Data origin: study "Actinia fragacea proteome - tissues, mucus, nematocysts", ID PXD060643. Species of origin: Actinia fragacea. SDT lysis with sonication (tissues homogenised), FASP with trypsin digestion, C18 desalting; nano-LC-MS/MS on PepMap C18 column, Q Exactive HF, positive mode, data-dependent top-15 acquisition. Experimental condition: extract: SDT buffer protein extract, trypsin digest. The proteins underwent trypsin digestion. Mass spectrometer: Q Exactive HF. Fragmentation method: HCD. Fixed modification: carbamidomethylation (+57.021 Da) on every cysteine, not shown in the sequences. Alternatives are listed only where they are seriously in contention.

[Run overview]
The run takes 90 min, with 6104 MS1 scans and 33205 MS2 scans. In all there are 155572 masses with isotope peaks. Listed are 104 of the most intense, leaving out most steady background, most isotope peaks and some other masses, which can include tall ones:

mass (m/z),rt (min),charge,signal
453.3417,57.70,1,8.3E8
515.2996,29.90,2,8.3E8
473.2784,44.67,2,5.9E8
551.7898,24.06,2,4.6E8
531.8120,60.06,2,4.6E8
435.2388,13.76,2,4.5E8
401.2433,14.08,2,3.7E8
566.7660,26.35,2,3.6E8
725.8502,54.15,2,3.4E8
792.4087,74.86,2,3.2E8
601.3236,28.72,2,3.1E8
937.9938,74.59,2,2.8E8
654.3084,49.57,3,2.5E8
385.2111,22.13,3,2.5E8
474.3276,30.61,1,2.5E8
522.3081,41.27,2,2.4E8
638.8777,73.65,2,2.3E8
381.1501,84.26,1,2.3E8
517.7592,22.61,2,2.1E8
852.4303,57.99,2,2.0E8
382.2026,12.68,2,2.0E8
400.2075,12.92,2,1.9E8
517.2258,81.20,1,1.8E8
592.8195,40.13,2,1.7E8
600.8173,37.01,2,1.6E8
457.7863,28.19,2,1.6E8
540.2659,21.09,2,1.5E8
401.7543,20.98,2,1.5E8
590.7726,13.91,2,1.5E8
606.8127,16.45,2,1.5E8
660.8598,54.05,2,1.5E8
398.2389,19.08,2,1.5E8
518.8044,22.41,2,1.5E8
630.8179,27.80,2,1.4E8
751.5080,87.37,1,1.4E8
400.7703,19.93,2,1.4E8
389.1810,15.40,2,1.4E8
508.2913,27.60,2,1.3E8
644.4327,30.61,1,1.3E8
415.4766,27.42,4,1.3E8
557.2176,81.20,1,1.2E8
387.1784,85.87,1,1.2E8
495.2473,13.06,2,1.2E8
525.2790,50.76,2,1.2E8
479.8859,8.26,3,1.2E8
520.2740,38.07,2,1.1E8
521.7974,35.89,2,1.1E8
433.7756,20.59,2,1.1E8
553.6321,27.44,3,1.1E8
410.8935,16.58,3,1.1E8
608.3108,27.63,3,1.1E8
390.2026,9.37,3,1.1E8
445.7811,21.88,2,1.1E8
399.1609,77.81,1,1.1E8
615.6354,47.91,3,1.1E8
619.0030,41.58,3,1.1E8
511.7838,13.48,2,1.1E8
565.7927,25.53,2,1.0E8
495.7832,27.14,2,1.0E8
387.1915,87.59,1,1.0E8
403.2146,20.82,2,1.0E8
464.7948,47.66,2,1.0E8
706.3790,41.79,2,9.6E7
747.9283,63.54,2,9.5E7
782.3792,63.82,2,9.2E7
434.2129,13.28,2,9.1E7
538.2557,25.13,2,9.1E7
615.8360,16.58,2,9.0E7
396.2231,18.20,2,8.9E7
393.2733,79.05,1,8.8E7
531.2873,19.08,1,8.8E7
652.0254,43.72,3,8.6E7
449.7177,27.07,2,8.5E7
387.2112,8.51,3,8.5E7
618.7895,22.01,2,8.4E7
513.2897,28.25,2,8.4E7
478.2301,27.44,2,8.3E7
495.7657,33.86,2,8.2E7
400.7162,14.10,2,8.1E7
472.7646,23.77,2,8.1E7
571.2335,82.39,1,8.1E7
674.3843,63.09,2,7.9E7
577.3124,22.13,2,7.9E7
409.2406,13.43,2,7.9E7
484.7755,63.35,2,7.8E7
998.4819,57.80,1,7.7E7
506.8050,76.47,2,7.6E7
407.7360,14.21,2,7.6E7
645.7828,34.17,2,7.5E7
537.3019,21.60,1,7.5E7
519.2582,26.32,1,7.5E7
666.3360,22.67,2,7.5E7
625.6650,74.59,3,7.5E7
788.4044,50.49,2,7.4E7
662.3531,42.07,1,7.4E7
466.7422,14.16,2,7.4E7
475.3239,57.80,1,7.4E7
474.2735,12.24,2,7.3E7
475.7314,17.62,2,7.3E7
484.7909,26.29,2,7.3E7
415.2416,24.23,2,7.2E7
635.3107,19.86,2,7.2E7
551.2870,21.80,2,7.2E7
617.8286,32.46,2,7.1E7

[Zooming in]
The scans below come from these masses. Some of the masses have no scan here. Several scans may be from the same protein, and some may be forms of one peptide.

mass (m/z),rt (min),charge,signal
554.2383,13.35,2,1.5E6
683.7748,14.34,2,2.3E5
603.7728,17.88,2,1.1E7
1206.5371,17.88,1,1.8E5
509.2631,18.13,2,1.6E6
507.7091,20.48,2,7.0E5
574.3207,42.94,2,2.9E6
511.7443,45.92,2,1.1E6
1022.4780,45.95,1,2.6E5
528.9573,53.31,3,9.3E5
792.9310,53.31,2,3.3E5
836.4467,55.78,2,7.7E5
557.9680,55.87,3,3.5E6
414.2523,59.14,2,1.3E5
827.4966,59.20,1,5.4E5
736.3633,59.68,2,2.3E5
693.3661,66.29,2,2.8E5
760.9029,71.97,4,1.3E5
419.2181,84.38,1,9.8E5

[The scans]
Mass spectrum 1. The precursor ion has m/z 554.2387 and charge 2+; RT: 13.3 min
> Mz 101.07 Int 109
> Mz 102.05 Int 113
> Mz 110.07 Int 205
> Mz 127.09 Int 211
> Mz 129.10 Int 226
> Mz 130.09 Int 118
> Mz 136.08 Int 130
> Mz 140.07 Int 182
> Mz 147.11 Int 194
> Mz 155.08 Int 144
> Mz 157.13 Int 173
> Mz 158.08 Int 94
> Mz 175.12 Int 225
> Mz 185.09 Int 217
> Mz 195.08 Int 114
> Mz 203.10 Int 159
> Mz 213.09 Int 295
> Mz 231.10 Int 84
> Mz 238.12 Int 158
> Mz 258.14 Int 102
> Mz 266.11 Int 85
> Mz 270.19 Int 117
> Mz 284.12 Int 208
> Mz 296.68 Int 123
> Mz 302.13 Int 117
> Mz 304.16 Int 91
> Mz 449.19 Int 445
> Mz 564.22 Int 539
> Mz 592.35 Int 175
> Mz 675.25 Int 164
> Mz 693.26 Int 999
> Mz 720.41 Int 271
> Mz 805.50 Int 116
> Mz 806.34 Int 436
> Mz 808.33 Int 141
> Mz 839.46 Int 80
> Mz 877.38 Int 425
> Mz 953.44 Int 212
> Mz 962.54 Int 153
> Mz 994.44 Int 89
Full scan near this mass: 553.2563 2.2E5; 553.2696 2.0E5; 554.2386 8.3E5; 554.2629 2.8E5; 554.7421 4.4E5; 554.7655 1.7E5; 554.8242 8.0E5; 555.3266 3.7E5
Peaks accounted for:
- a1, 102.05
- y1, 175.12
- a2, 203.10
- b2-H2O, 213.09
- b2, 231.10
- b3-H2O, 284.12
- b3, 302.13
- y3, 449.19
- y4, 564.22
- y5-H2O, 675.25
- y5, 693.26
- y6, 806.34
- y7, 877.38
Potential peptides: {"ETALEDCNR": 0.99}

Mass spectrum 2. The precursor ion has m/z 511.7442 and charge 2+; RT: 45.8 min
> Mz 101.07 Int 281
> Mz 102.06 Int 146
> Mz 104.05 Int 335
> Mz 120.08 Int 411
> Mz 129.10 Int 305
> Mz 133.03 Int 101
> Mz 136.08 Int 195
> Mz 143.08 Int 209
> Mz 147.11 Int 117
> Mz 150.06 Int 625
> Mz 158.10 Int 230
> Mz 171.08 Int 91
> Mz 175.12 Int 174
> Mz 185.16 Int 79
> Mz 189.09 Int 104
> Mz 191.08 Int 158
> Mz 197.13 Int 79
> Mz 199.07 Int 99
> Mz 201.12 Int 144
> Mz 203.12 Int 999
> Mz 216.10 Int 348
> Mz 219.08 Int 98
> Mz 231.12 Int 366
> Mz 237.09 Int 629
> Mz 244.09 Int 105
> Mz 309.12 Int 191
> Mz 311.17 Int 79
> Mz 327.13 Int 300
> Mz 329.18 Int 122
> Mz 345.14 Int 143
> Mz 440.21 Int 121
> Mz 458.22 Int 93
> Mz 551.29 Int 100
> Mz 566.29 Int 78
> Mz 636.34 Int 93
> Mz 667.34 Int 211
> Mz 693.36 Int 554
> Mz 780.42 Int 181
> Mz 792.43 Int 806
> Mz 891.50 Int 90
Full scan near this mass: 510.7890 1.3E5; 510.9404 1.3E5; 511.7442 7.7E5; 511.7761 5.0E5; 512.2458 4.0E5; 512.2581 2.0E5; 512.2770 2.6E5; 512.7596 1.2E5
Peaks accounted for:
- Imm-Q, 101.07
- a1, 102.06
- Imm-M, 104.05
- y1, 150.06
- a2, 189.09
- b2-H2O, 199.07
- y2-H2O, 219.08
- y2, 237.09
- int(SQL-H2O), 311.17
- b3-H2O, 327.13
- int(SQL), 329.18
- b3, 345.14
- b4-H2O, 440.21
- b4, 458.22
Potential peptides: {"ESQLSQISM": 0.99}

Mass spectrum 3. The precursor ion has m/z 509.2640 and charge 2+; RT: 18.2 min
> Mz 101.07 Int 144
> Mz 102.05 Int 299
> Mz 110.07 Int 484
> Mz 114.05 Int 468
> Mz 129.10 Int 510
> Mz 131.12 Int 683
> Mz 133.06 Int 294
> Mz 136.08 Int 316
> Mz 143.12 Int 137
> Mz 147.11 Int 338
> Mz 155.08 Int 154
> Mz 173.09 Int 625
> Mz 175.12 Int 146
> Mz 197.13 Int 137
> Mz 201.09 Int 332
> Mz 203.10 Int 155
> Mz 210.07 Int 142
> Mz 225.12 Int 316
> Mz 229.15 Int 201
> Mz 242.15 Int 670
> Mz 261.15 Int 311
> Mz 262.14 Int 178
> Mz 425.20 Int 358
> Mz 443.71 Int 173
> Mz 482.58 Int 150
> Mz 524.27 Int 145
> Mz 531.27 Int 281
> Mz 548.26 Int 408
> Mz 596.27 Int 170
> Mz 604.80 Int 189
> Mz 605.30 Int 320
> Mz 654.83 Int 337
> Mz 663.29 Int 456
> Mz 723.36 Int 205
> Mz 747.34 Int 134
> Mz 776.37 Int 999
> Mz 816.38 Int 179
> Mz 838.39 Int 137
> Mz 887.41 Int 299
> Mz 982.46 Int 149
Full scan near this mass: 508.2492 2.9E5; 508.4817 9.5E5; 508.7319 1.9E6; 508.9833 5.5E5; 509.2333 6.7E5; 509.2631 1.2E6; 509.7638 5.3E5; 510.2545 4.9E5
Peaks accounted for:
- Imm-Q, 101.07
- Imm-E, 102.05
- y1-H2O, 129.10
- y1, 147.11
- b2-NH3, 225.12
- b2, 242.15
- y2, 261.15
- y8-H2O 2+, 443.71
- y5, 548.26
- y6, 663.29
- y7, 776.37
- y8-NH3, 887.41
Potential peptides: {"LQLDGTENK": 0.99}

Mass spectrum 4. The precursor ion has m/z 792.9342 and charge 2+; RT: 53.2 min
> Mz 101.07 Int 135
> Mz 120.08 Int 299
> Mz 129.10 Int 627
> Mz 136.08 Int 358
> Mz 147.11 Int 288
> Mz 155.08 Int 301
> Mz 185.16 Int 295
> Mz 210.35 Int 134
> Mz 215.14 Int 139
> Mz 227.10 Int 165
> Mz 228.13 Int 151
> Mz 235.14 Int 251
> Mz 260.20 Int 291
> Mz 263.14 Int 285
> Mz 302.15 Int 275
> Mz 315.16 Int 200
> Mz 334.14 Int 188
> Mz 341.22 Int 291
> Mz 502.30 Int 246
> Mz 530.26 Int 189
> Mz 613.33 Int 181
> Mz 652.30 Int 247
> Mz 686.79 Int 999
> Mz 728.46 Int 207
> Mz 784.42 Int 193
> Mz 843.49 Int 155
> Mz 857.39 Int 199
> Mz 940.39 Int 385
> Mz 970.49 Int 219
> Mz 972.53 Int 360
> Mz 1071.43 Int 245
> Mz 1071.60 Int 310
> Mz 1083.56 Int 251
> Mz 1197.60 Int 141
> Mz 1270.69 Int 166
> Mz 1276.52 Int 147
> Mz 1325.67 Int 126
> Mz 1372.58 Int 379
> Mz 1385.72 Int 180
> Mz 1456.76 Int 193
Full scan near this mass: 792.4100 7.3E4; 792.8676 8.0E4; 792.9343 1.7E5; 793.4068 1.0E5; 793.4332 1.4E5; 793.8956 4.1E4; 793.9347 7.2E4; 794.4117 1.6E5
Peaks accounted for:
- Imm-Q, 101.07
- y1-H2O, 129.10
- y1, 147.11
- y2, 260.20
- b3, 315.16
- int(LLN), 341.22
- y4, 502.30
- b6, 613.33
- y6, 728.46
- parent-NH3 2+, 784.42
- y7, 843.49
- b8, 857.39
- b9, 970.49
- y8, 972.53
- y9, 1071.60
- b10, 1083.56
- b11, 1197.60
- y11, 1270.69
- b12, 1325.67
- y12, 1385.72
- y13, 1456.76
Potential peptides: {"KADAQVEDLLNQLK": 0.99}

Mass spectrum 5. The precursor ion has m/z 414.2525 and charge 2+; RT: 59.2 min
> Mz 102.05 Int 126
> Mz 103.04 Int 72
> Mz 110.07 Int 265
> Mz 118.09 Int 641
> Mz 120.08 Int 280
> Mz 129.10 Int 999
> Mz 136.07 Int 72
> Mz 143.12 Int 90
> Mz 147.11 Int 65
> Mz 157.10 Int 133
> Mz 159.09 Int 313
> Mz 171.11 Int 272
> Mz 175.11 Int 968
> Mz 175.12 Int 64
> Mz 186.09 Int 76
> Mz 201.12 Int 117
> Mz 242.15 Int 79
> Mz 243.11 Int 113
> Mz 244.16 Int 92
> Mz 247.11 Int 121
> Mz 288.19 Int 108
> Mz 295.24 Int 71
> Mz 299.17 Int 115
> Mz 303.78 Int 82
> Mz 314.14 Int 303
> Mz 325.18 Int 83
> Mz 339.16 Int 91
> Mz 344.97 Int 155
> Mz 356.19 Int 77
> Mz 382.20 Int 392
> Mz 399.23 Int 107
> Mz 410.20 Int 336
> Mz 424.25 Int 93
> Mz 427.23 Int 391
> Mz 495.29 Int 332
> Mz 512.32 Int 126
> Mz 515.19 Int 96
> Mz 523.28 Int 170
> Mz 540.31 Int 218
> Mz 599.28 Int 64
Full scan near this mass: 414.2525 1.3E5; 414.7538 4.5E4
Peaks accounted for:
- y1, 118.09
- a2, 143.12
- y2-H2O, 157.10
- b2, 171.11
- y2, 175.11
- int(AN), 186.09
- b3, 242.15
- int(GAN), 243.11
- y3, 288.19
- int(NAI), 299.17
- int(GANA), 314.14
- b4-NH3, 339.16
- b4, 356.19
- a5, 399.23
- b5-NH3, 410.20
- b5, 427.23
- a6, 512.32
- b6-NH3, 523.28
- b6, 540.31
Potential peptides: {"LGANAILGV": 0.99}

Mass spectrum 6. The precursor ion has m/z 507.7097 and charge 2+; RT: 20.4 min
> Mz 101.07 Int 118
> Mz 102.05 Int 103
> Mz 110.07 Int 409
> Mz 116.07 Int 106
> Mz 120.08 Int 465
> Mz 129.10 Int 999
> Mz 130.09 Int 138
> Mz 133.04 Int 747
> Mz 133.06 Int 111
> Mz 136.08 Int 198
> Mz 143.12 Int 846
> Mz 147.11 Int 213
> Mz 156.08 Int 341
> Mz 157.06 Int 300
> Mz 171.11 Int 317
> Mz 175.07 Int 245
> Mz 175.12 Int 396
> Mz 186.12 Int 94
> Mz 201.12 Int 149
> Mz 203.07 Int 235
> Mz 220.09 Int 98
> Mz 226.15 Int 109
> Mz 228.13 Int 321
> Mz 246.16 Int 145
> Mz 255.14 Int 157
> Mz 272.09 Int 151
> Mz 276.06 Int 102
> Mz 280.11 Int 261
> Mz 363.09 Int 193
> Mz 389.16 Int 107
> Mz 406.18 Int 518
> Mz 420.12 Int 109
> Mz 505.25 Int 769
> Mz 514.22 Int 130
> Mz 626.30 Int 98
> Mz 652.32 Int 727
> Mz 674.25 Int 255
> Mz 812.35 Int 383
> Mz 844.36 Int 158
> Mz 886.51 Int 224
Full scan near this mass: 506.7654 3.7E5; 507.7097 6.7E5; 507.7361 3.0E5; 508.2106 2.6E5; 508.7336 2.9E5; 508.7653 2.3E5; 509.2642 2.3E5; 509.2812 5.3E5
Peaks accounted for:
- Imm-F, 120.08
- Imm-C(cam), 133.04
- a2, 175.07
- y1, 175.12
- b2, 203.07
- y2, 246.16
- b3, 363.09
- y3-NH3, 389.16
- y3, 406.18
- y4, 505.25
- y5, 652.32
- y6, 812.35
Potential peptides: {"SDCFVCAR": 0.99}

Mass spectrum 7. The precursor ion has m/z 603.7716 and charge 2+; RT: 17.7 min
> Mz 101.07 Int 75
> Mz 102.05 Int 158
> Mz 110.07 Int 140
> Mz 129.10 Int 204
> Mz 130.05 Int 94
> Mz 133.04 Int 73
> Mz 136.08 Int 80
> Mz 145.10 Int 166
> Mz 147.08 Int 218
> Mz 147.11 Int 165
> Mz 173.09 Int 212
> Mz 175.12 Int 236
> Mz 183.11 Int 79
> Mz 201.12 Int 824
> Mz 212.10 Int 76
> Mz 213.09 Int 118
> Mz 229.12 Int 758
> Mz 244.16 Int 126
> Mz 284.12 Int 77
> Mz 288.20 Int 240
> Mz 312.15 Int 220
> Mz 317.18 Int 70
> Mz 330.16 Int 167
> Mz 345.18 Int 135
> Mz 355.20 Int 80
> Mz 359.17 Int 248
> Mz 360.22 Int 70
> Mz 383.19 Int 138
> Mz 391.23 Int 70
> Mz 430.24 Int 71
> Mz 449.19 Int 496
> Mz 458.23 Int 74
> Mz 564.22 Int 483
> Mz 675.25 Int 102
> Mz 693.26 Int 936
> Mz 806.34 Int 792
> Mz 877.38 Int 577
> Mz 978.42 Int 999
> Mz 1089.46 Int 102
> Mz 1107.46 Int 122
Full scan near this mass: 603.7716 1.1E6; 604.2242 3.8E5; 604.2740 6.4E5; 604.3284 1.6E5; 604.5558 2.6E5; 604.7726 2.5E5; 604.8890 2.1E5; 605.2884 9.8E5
Against scan 1, the neutral mass is about 99.07 Da heavier. The peaks in common include scan 1's y1, y3, y4, y5, y6 and y7. Shifted by that mass: that scan's b2 to 330.16 (b3 here).
Peaks accounted for:
- Imm-E, 102.05
- Imm-C(cam), 133.04
- int(TA-CO), 145.10
- int(TA), 173.09
- y1, 175.12
- a2, 201.12
- b2, 229.12
- b3-H2O, 312.15
- b3, 330.16
- b4-H2O, 383.19
- y3, 449.19
- y4, 564.22
- y5-H2O, 675.25
- y5, 693.26
- y6, 806.34
- y7, 877.38
- y8, 978.42
- y9-H2O, 1089.46
- y9, 1107.46
Potential peptides: {"VETALEDCNR": 0.99}

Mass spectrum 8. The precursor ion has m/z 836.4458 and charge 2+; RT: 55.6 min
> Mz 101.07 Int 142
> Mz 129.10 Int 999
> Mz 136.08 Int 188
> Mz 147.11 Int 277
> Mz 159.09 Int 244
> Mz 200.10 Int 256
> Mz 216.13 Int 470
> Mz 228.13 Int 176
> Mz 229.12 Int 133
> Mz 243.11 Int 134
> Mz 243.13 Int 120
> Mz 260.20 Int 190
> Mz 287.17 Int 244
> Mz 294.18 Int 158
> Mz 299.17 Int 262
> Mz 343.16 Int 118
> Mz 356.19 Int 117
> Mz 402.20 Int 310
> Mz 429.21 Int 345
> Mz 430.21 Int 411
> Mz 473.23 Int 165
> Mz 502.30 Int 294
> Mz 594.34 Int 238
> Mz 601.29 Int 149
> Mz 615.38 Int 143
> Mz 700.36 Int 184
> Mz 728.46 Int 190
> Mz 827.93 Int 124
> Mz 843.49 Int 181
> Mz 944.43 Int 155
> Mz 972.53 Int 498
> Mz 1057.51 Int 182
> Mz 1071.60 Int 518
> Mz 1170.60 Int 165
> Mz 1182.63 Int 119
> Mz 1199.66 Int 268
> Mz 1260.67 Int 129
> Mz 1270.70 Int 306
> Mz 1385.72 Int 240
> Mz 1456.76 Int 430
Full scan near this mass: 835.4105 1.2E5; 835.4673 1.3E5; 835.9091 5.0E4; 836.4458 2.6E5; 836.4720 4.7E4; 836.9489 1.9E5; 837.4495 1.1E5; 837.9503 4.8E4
Relative to scan 4, the neutral mass is about 87.02 Da heavier. The peaks in common include scan 4's y4, y6, y7, y8, y9, y11, y12 and y13. Moved by the same mass: scan 4's b3 to 402.20 (b4 here), b6 to 700.36 (b7 here), b8 to 944.43 (b9 here), b9 to 1057.51 (b10 here), b10 to 1170.60 (b11 here).
Peaks accounted for:
- Imm-Q, 101.07
- y1-H2O, 129.10
- y1, 147.11
- int(AQ), 200.10
- b2, 216.13
- int(QV), 228.13
- int(VE), 229.12
- int(NQ), 243.11
- y2, 260.20
- b3, 287.17
- int(AQV), 299.17
- int(LNQ), 356.19
- b4, 402.20
- b5, 473.23
- y4, 502.30
- b6, 601.29
- y5, 615.38
- b7, 700.36
- y6, 728.46
- parent-NH3 2+, 827.93
- y7, 843.49
- b9, 944.43
- y8, 972.53
- b10, 1057.51
- y9, 1071.60
- b11, 1170.60
- y10-NH3, 1182.63
- y10, 1199.66
- y11, 1270.70
- y12, 1385.72
- y13, 1456.76
Potential peptides: {"SKADAQVEDLLNQLK": 0.99}

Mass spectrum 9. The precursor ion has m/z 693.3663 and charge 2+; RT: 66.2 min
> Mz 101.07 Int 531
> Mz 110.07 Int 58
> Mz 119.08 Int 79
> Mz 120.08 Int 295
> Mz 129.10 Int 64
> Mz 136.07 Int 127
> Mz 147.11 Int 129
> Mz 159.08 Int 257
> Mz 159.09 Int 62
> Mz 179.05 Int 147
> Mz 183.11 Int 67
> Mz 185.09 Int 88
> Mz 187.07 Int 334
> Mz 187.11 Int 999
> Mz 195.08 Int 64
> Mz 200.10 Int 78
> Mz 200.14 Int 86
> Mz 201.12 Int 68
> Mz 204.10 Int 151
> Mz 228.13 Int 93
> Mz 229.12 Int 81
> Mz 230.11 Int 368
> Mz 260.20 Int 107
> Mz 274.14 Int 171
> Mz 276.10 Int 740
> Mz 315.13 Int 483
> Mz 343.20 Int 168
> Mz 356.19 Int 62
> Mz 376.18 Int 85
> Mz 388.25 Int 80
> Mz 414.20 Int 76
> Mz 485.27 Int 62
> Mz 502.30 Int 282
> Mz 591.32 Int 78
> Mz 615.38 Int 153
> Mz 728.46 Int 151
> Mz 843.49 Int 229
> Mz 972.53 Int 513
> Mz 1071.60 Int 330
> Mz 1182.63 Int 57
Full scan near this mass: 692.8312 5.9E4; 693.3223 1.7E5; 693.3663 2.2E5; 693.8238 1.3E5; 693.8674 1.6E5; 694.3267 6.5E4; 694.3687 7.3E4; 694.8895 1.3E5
Relative to scan 4, this peptide measures about 199.14 Da lighter. Shared peaks include scan 4's y1, y2, y4, y6, y7, y8 and y9. Moved by the same mass: scan 4's b6 to 414.20 (b4 here).
Peaks accounted for:
- Imm-Q, 101.07
- y1-H2O, 129.10
- y1, 147.11
- a2, 159.08
- b2, 187.07
- int(AQ), 200.10
- int(QV-CO), 200.14
- int(VE-CO), 201.12
- int(QV), 228.13
- int(VE), 229.12
- y2, 260.20
- b3, 315.13
- int(LNQ), 356.19
- y3, 388.25
- b4, 414.20
- y4-NH3, 485.27
- y4, 502.30
- y10-H2O 2+, 591.32
- y5, 615.38
- y6, 728.46
- y7, 843.49
- y8, 972.53
- y9, 1071.60
- y10-NH3, 1182.63
Potential peptides: {"DAQVEDLLNQLK": 0.99}

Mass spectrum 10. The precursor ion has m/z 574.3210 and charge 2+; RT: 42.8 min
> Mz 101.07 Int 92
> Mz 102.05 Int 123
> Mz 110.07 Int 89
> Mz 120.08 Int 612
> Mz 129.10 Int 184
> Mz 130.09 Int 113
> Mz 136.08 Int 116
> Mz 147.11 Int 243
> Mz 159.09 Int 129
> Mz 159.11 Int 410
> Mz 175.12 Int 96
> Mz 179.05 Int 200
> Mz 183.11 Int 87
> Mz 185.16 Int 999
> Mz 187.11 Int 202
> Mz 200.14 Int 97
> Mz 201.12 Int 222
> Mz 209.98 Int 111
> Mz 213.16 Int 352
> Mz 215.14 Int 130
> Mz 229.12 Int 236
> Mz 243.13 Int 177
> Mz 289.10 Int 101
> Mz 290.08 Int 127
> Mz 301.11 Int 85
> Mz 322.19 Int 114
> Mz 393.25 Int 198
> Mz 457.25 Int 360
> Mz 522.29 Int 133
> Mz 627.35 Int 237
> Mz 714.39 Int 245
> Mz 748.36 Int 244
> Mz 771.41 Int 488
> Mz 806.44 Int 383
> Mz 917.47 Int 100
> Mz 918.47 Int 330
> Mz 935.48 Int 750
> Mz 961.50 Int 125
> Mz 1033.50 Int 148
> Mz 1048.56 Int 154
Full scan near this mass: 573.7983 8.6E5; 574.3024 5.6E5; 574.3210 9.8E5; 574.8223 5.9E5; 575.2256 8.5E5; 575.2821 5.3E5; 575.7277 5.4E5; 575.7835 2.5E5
Peaks accounted for:
- Imm-E, 102.05
- Imm-F, 120.08
- y1-H2O, 129.10
- y1-NH3, 130.09
- y1, 147.11
- a2, 185.16
- b2, 213.16
- int(LE-CO), 215.14
- int(LE), 243.13
- int(EGN), 301.11
- y3, 393.25
- y4, 522.29
- y7, 806.44
- y8-H2O, 917.47
- y8, 935.48
- y9, 1048.56
Potential peptides: {"VLEGNIEFVK": 0.99}

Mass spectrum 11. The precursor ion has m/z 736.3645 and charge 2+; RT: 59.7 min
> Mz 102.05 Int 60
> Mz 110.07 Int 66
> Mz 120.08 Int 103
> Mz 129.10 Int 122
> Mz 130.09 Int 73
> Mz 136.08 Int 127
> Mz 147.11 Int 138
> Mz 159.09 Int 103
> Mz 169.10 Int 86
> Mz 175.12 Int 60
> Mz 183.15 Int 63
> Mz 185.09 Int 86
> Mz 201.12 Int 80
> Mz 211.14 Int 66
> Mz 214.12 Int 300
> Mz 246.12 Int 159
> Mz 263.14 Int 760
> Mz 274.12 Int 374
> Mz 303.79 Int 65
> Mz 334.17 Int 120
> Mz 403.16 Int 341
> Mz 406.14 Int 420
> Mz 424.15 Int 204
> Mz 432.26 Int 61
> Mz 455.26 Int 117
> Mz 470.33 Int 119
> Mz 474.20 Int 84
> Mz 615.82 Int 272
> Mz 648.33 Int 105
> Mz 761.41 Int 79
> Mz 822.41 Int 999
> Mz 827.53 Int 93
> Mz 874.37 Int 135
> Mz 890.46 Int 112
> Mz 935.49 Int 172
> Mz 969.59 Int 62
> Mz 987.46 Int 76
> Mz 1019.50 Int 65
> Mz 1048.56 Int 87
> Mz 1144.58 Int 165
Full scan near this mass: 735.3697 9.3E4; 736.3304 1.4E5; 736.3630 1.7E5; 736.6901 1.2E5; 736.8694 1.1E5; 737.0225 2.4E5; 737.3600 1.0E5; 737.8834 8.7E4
Peaks accounted for:
- a1, 102.05
- Imm-F, 120.08
- y1, 175.12
- b3-H2O, 406.14
- b3, 424.15
- y8, 822.41
- y9, 935.49
- y10, 1048.56
Potential peptides: {"EFM(+15.99)LLPTGASSFR": 0.80}

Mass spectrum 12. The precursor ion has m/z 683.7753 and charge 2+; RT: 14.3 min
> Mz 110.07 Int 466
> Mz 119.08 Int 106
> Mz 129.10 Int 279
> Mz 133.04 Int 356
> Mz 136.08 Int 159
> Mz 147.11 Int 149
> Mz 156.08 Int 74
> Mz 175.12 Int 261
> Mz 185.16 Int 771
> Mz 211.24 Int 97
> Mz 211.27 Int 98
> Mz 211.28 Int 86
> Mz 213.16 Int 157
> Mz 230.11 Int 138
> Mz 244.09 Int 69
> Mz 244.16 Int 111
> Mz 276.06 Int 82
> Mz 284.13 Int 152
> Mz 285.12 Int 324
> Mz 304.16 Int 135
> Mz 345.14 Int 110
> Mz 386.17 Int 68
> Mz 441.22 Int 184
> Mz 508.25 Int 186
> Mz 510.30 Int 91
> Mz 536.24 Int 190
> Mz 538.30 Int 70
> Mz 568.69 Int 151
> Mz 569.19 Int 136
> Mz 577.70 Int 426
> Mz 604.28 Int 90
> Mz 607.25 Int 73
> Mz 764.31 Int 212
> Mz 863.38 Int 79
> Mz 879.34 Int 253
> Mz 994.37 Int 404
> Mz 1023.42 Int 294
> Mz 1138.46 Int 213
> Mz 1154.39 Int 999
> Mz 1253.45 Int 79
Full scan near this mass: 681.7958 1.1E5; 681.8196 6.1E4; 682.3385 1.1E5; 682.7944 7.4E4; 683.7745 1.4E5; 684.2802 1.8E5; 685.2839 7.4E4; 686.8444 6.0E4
Peaks accounted for:
- Imm-H, 110.07
- Imm-C(cam), 133.04
- Imm-Y, 136.08
- y1, 175.12
- a2, 185.16
- b2, 213.16
- int(CD), 276.06
- y2, 304.16
- y3, 441.22
- y8-H2O 2+, 568.69
- y8-NH3 2+, 569.19
- y8 2+, 577.70
- y4, 604.28
- y5, 764.31
- y6, 879.34
- y7, 994.37
- y8, 1154.39
- y9, 1253.45
Potential peptides: {"LVCDDCYHER": 0.99}

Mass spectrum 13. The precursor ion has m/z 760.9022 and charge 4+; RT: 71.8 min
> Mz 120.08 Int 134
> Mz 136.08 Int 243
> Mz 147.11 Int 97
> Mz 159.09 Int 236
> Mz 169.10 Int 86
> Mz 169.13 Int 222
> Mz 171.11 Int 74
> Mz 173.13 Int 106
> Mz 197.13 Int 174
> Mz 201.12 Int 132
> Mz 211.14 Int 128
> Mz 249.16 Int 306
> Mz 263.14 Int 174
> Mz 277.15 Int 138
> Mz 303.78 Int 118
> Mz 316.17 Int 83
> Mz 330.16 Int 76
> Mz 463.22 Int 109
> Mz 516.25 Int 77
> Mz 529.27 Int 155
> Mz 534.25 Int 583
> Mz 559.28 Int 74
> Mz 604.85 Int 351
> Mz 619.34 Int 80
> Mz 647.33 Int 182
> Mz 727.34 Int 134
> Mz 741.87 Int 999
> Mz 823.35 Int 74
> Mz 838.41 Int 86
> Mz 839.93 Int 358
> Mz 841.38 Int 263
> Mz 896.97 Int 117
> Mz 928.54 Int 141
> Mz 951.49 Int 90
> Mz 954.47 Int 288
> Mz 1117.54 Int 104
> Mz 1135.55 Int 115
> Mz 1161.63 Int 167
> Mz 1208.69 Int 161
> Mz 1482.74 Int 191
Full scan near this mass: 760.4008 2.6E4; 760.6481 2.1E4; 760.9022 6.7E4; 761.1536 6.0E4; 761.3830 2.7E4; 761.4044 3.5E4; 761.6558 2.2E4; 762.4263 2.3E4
Peaks accounted for:
- Imm-F, 120.08
- Imm-Y, 136.08
- y1, 147.11
- int(PA), 169.10
- int(PV-CO), 169.13
- int(IS-CO), 173.13
- int(PV), 197.13
- int(IS), 201.12
- int(LP), 211.14
- a2, 249.16
- b2, 277.15
- int(PAF), 316.17
- int(ISE), 330.16
- int(PAFNV), 529.27
- y8, 727.34
- y15 2+, 741.87
- y17 2+, 839.93
- y9, 841.38
- y10, 954.47
- b11-H2O, 1117.54
- b11, 1135.55
- y15, 1482.74
Potential peptides: {"YISELAGNSTVILPVPAFNVINGGSHAGNK isolated at M+1": 0.90}

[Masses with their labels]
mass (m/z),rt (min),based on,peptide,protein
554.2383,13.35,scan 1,ETALEDCNR,Major antigen-like (A0A6P8ILG1)
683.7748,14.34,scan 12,LVCDDCYHER,Four and a half LIM domains protein 2-like (A0A6P8IAU5)
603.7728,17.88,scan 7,VETALEDCNR,Major antigen-like (A0A6P8ILG1)
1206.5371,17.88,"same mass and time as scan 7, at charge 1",VETALEDCNR,Major antigen-like (A0A6P8ILG1)
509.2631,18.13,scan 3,LQLDGTENK,Enolase (A0A6P8I1G4)
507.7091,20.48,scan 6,SDCFVCAR,Four and a half LIM domains protein 2-like (A0A6P8IAU5)
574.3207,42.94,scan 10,VLEGNIEFVK,Four and a half LIM domains protein 2-like (A0A6P8IAU5)
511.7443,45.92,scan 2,ESQLSQISM,Major antigen-like (A0A6P8ILG1)
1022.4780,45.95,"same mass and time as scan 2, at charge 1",ESQLSQISM,Major antigen-like (A0A6P8ILG1)
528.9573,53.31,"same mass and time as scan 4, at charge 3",KADAQVEDLLNQLK,Major antigen-like (A0A6P8ILG1)
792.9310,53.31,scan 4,KADAQVEDLLNQLK,Major antigen-like (A0A6P8ILG1)
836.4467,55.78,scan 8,SKADAQVEDLLNQLK,Major antigen-like (A0A6P8ILG1)
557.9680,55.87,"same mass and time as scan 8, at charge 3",SKADAQVEDLLNQLK,Major antigen-like (A0A6P8ILG1)
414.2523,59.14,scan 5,LGANAILGV,Enolase (A0A6P8I1G4)
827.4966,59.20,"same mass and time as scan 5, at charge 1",LGANAILGV,Enolase (A0A6P8I1G4)
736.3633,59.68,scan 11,EFM(+15.99)LLPTGASSFR (uncertain),"Enolase (A0A6P8I1G4), if the peptide is right"
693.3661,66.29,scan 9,DAQVEDLLNQLK,Major antigen-like (A0A6P8ILG1)
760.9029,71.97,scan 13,YISELAGNSTVILPVPAFNVINGGSHAGNK isolated at M+1,Enolase (A0A6P8I1G4)
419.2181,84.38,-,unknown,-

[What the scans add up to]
- Scans 1, 2, 4, 7, 8 and 9: 6 peptides of Major antigen-like (LOC116302485, A0A6P8ILG1, Actinia tenebrosa). These scans cover residues 2670-2679, 2682-2690 and 2693-2707 of its 2835 residues.
- Scans 3, 5 and 13: 3 peptides of Enolase (LOC116297526, A0A6P8I1G4, Actinia tenebrosa). These scans cover residues 141-149, 152-160 and 179-208 of its 480 residues. Scan 11 may belong here too.
- Scans 6, 10 and 12: 3 peptides of Four and a half LIM domains protein 2-like (LOC116299766, A0A6P8IAU5, Actinia tenebrosa). These scans cover residues 87-94, 111-120 and 131-140 of its 180 residues.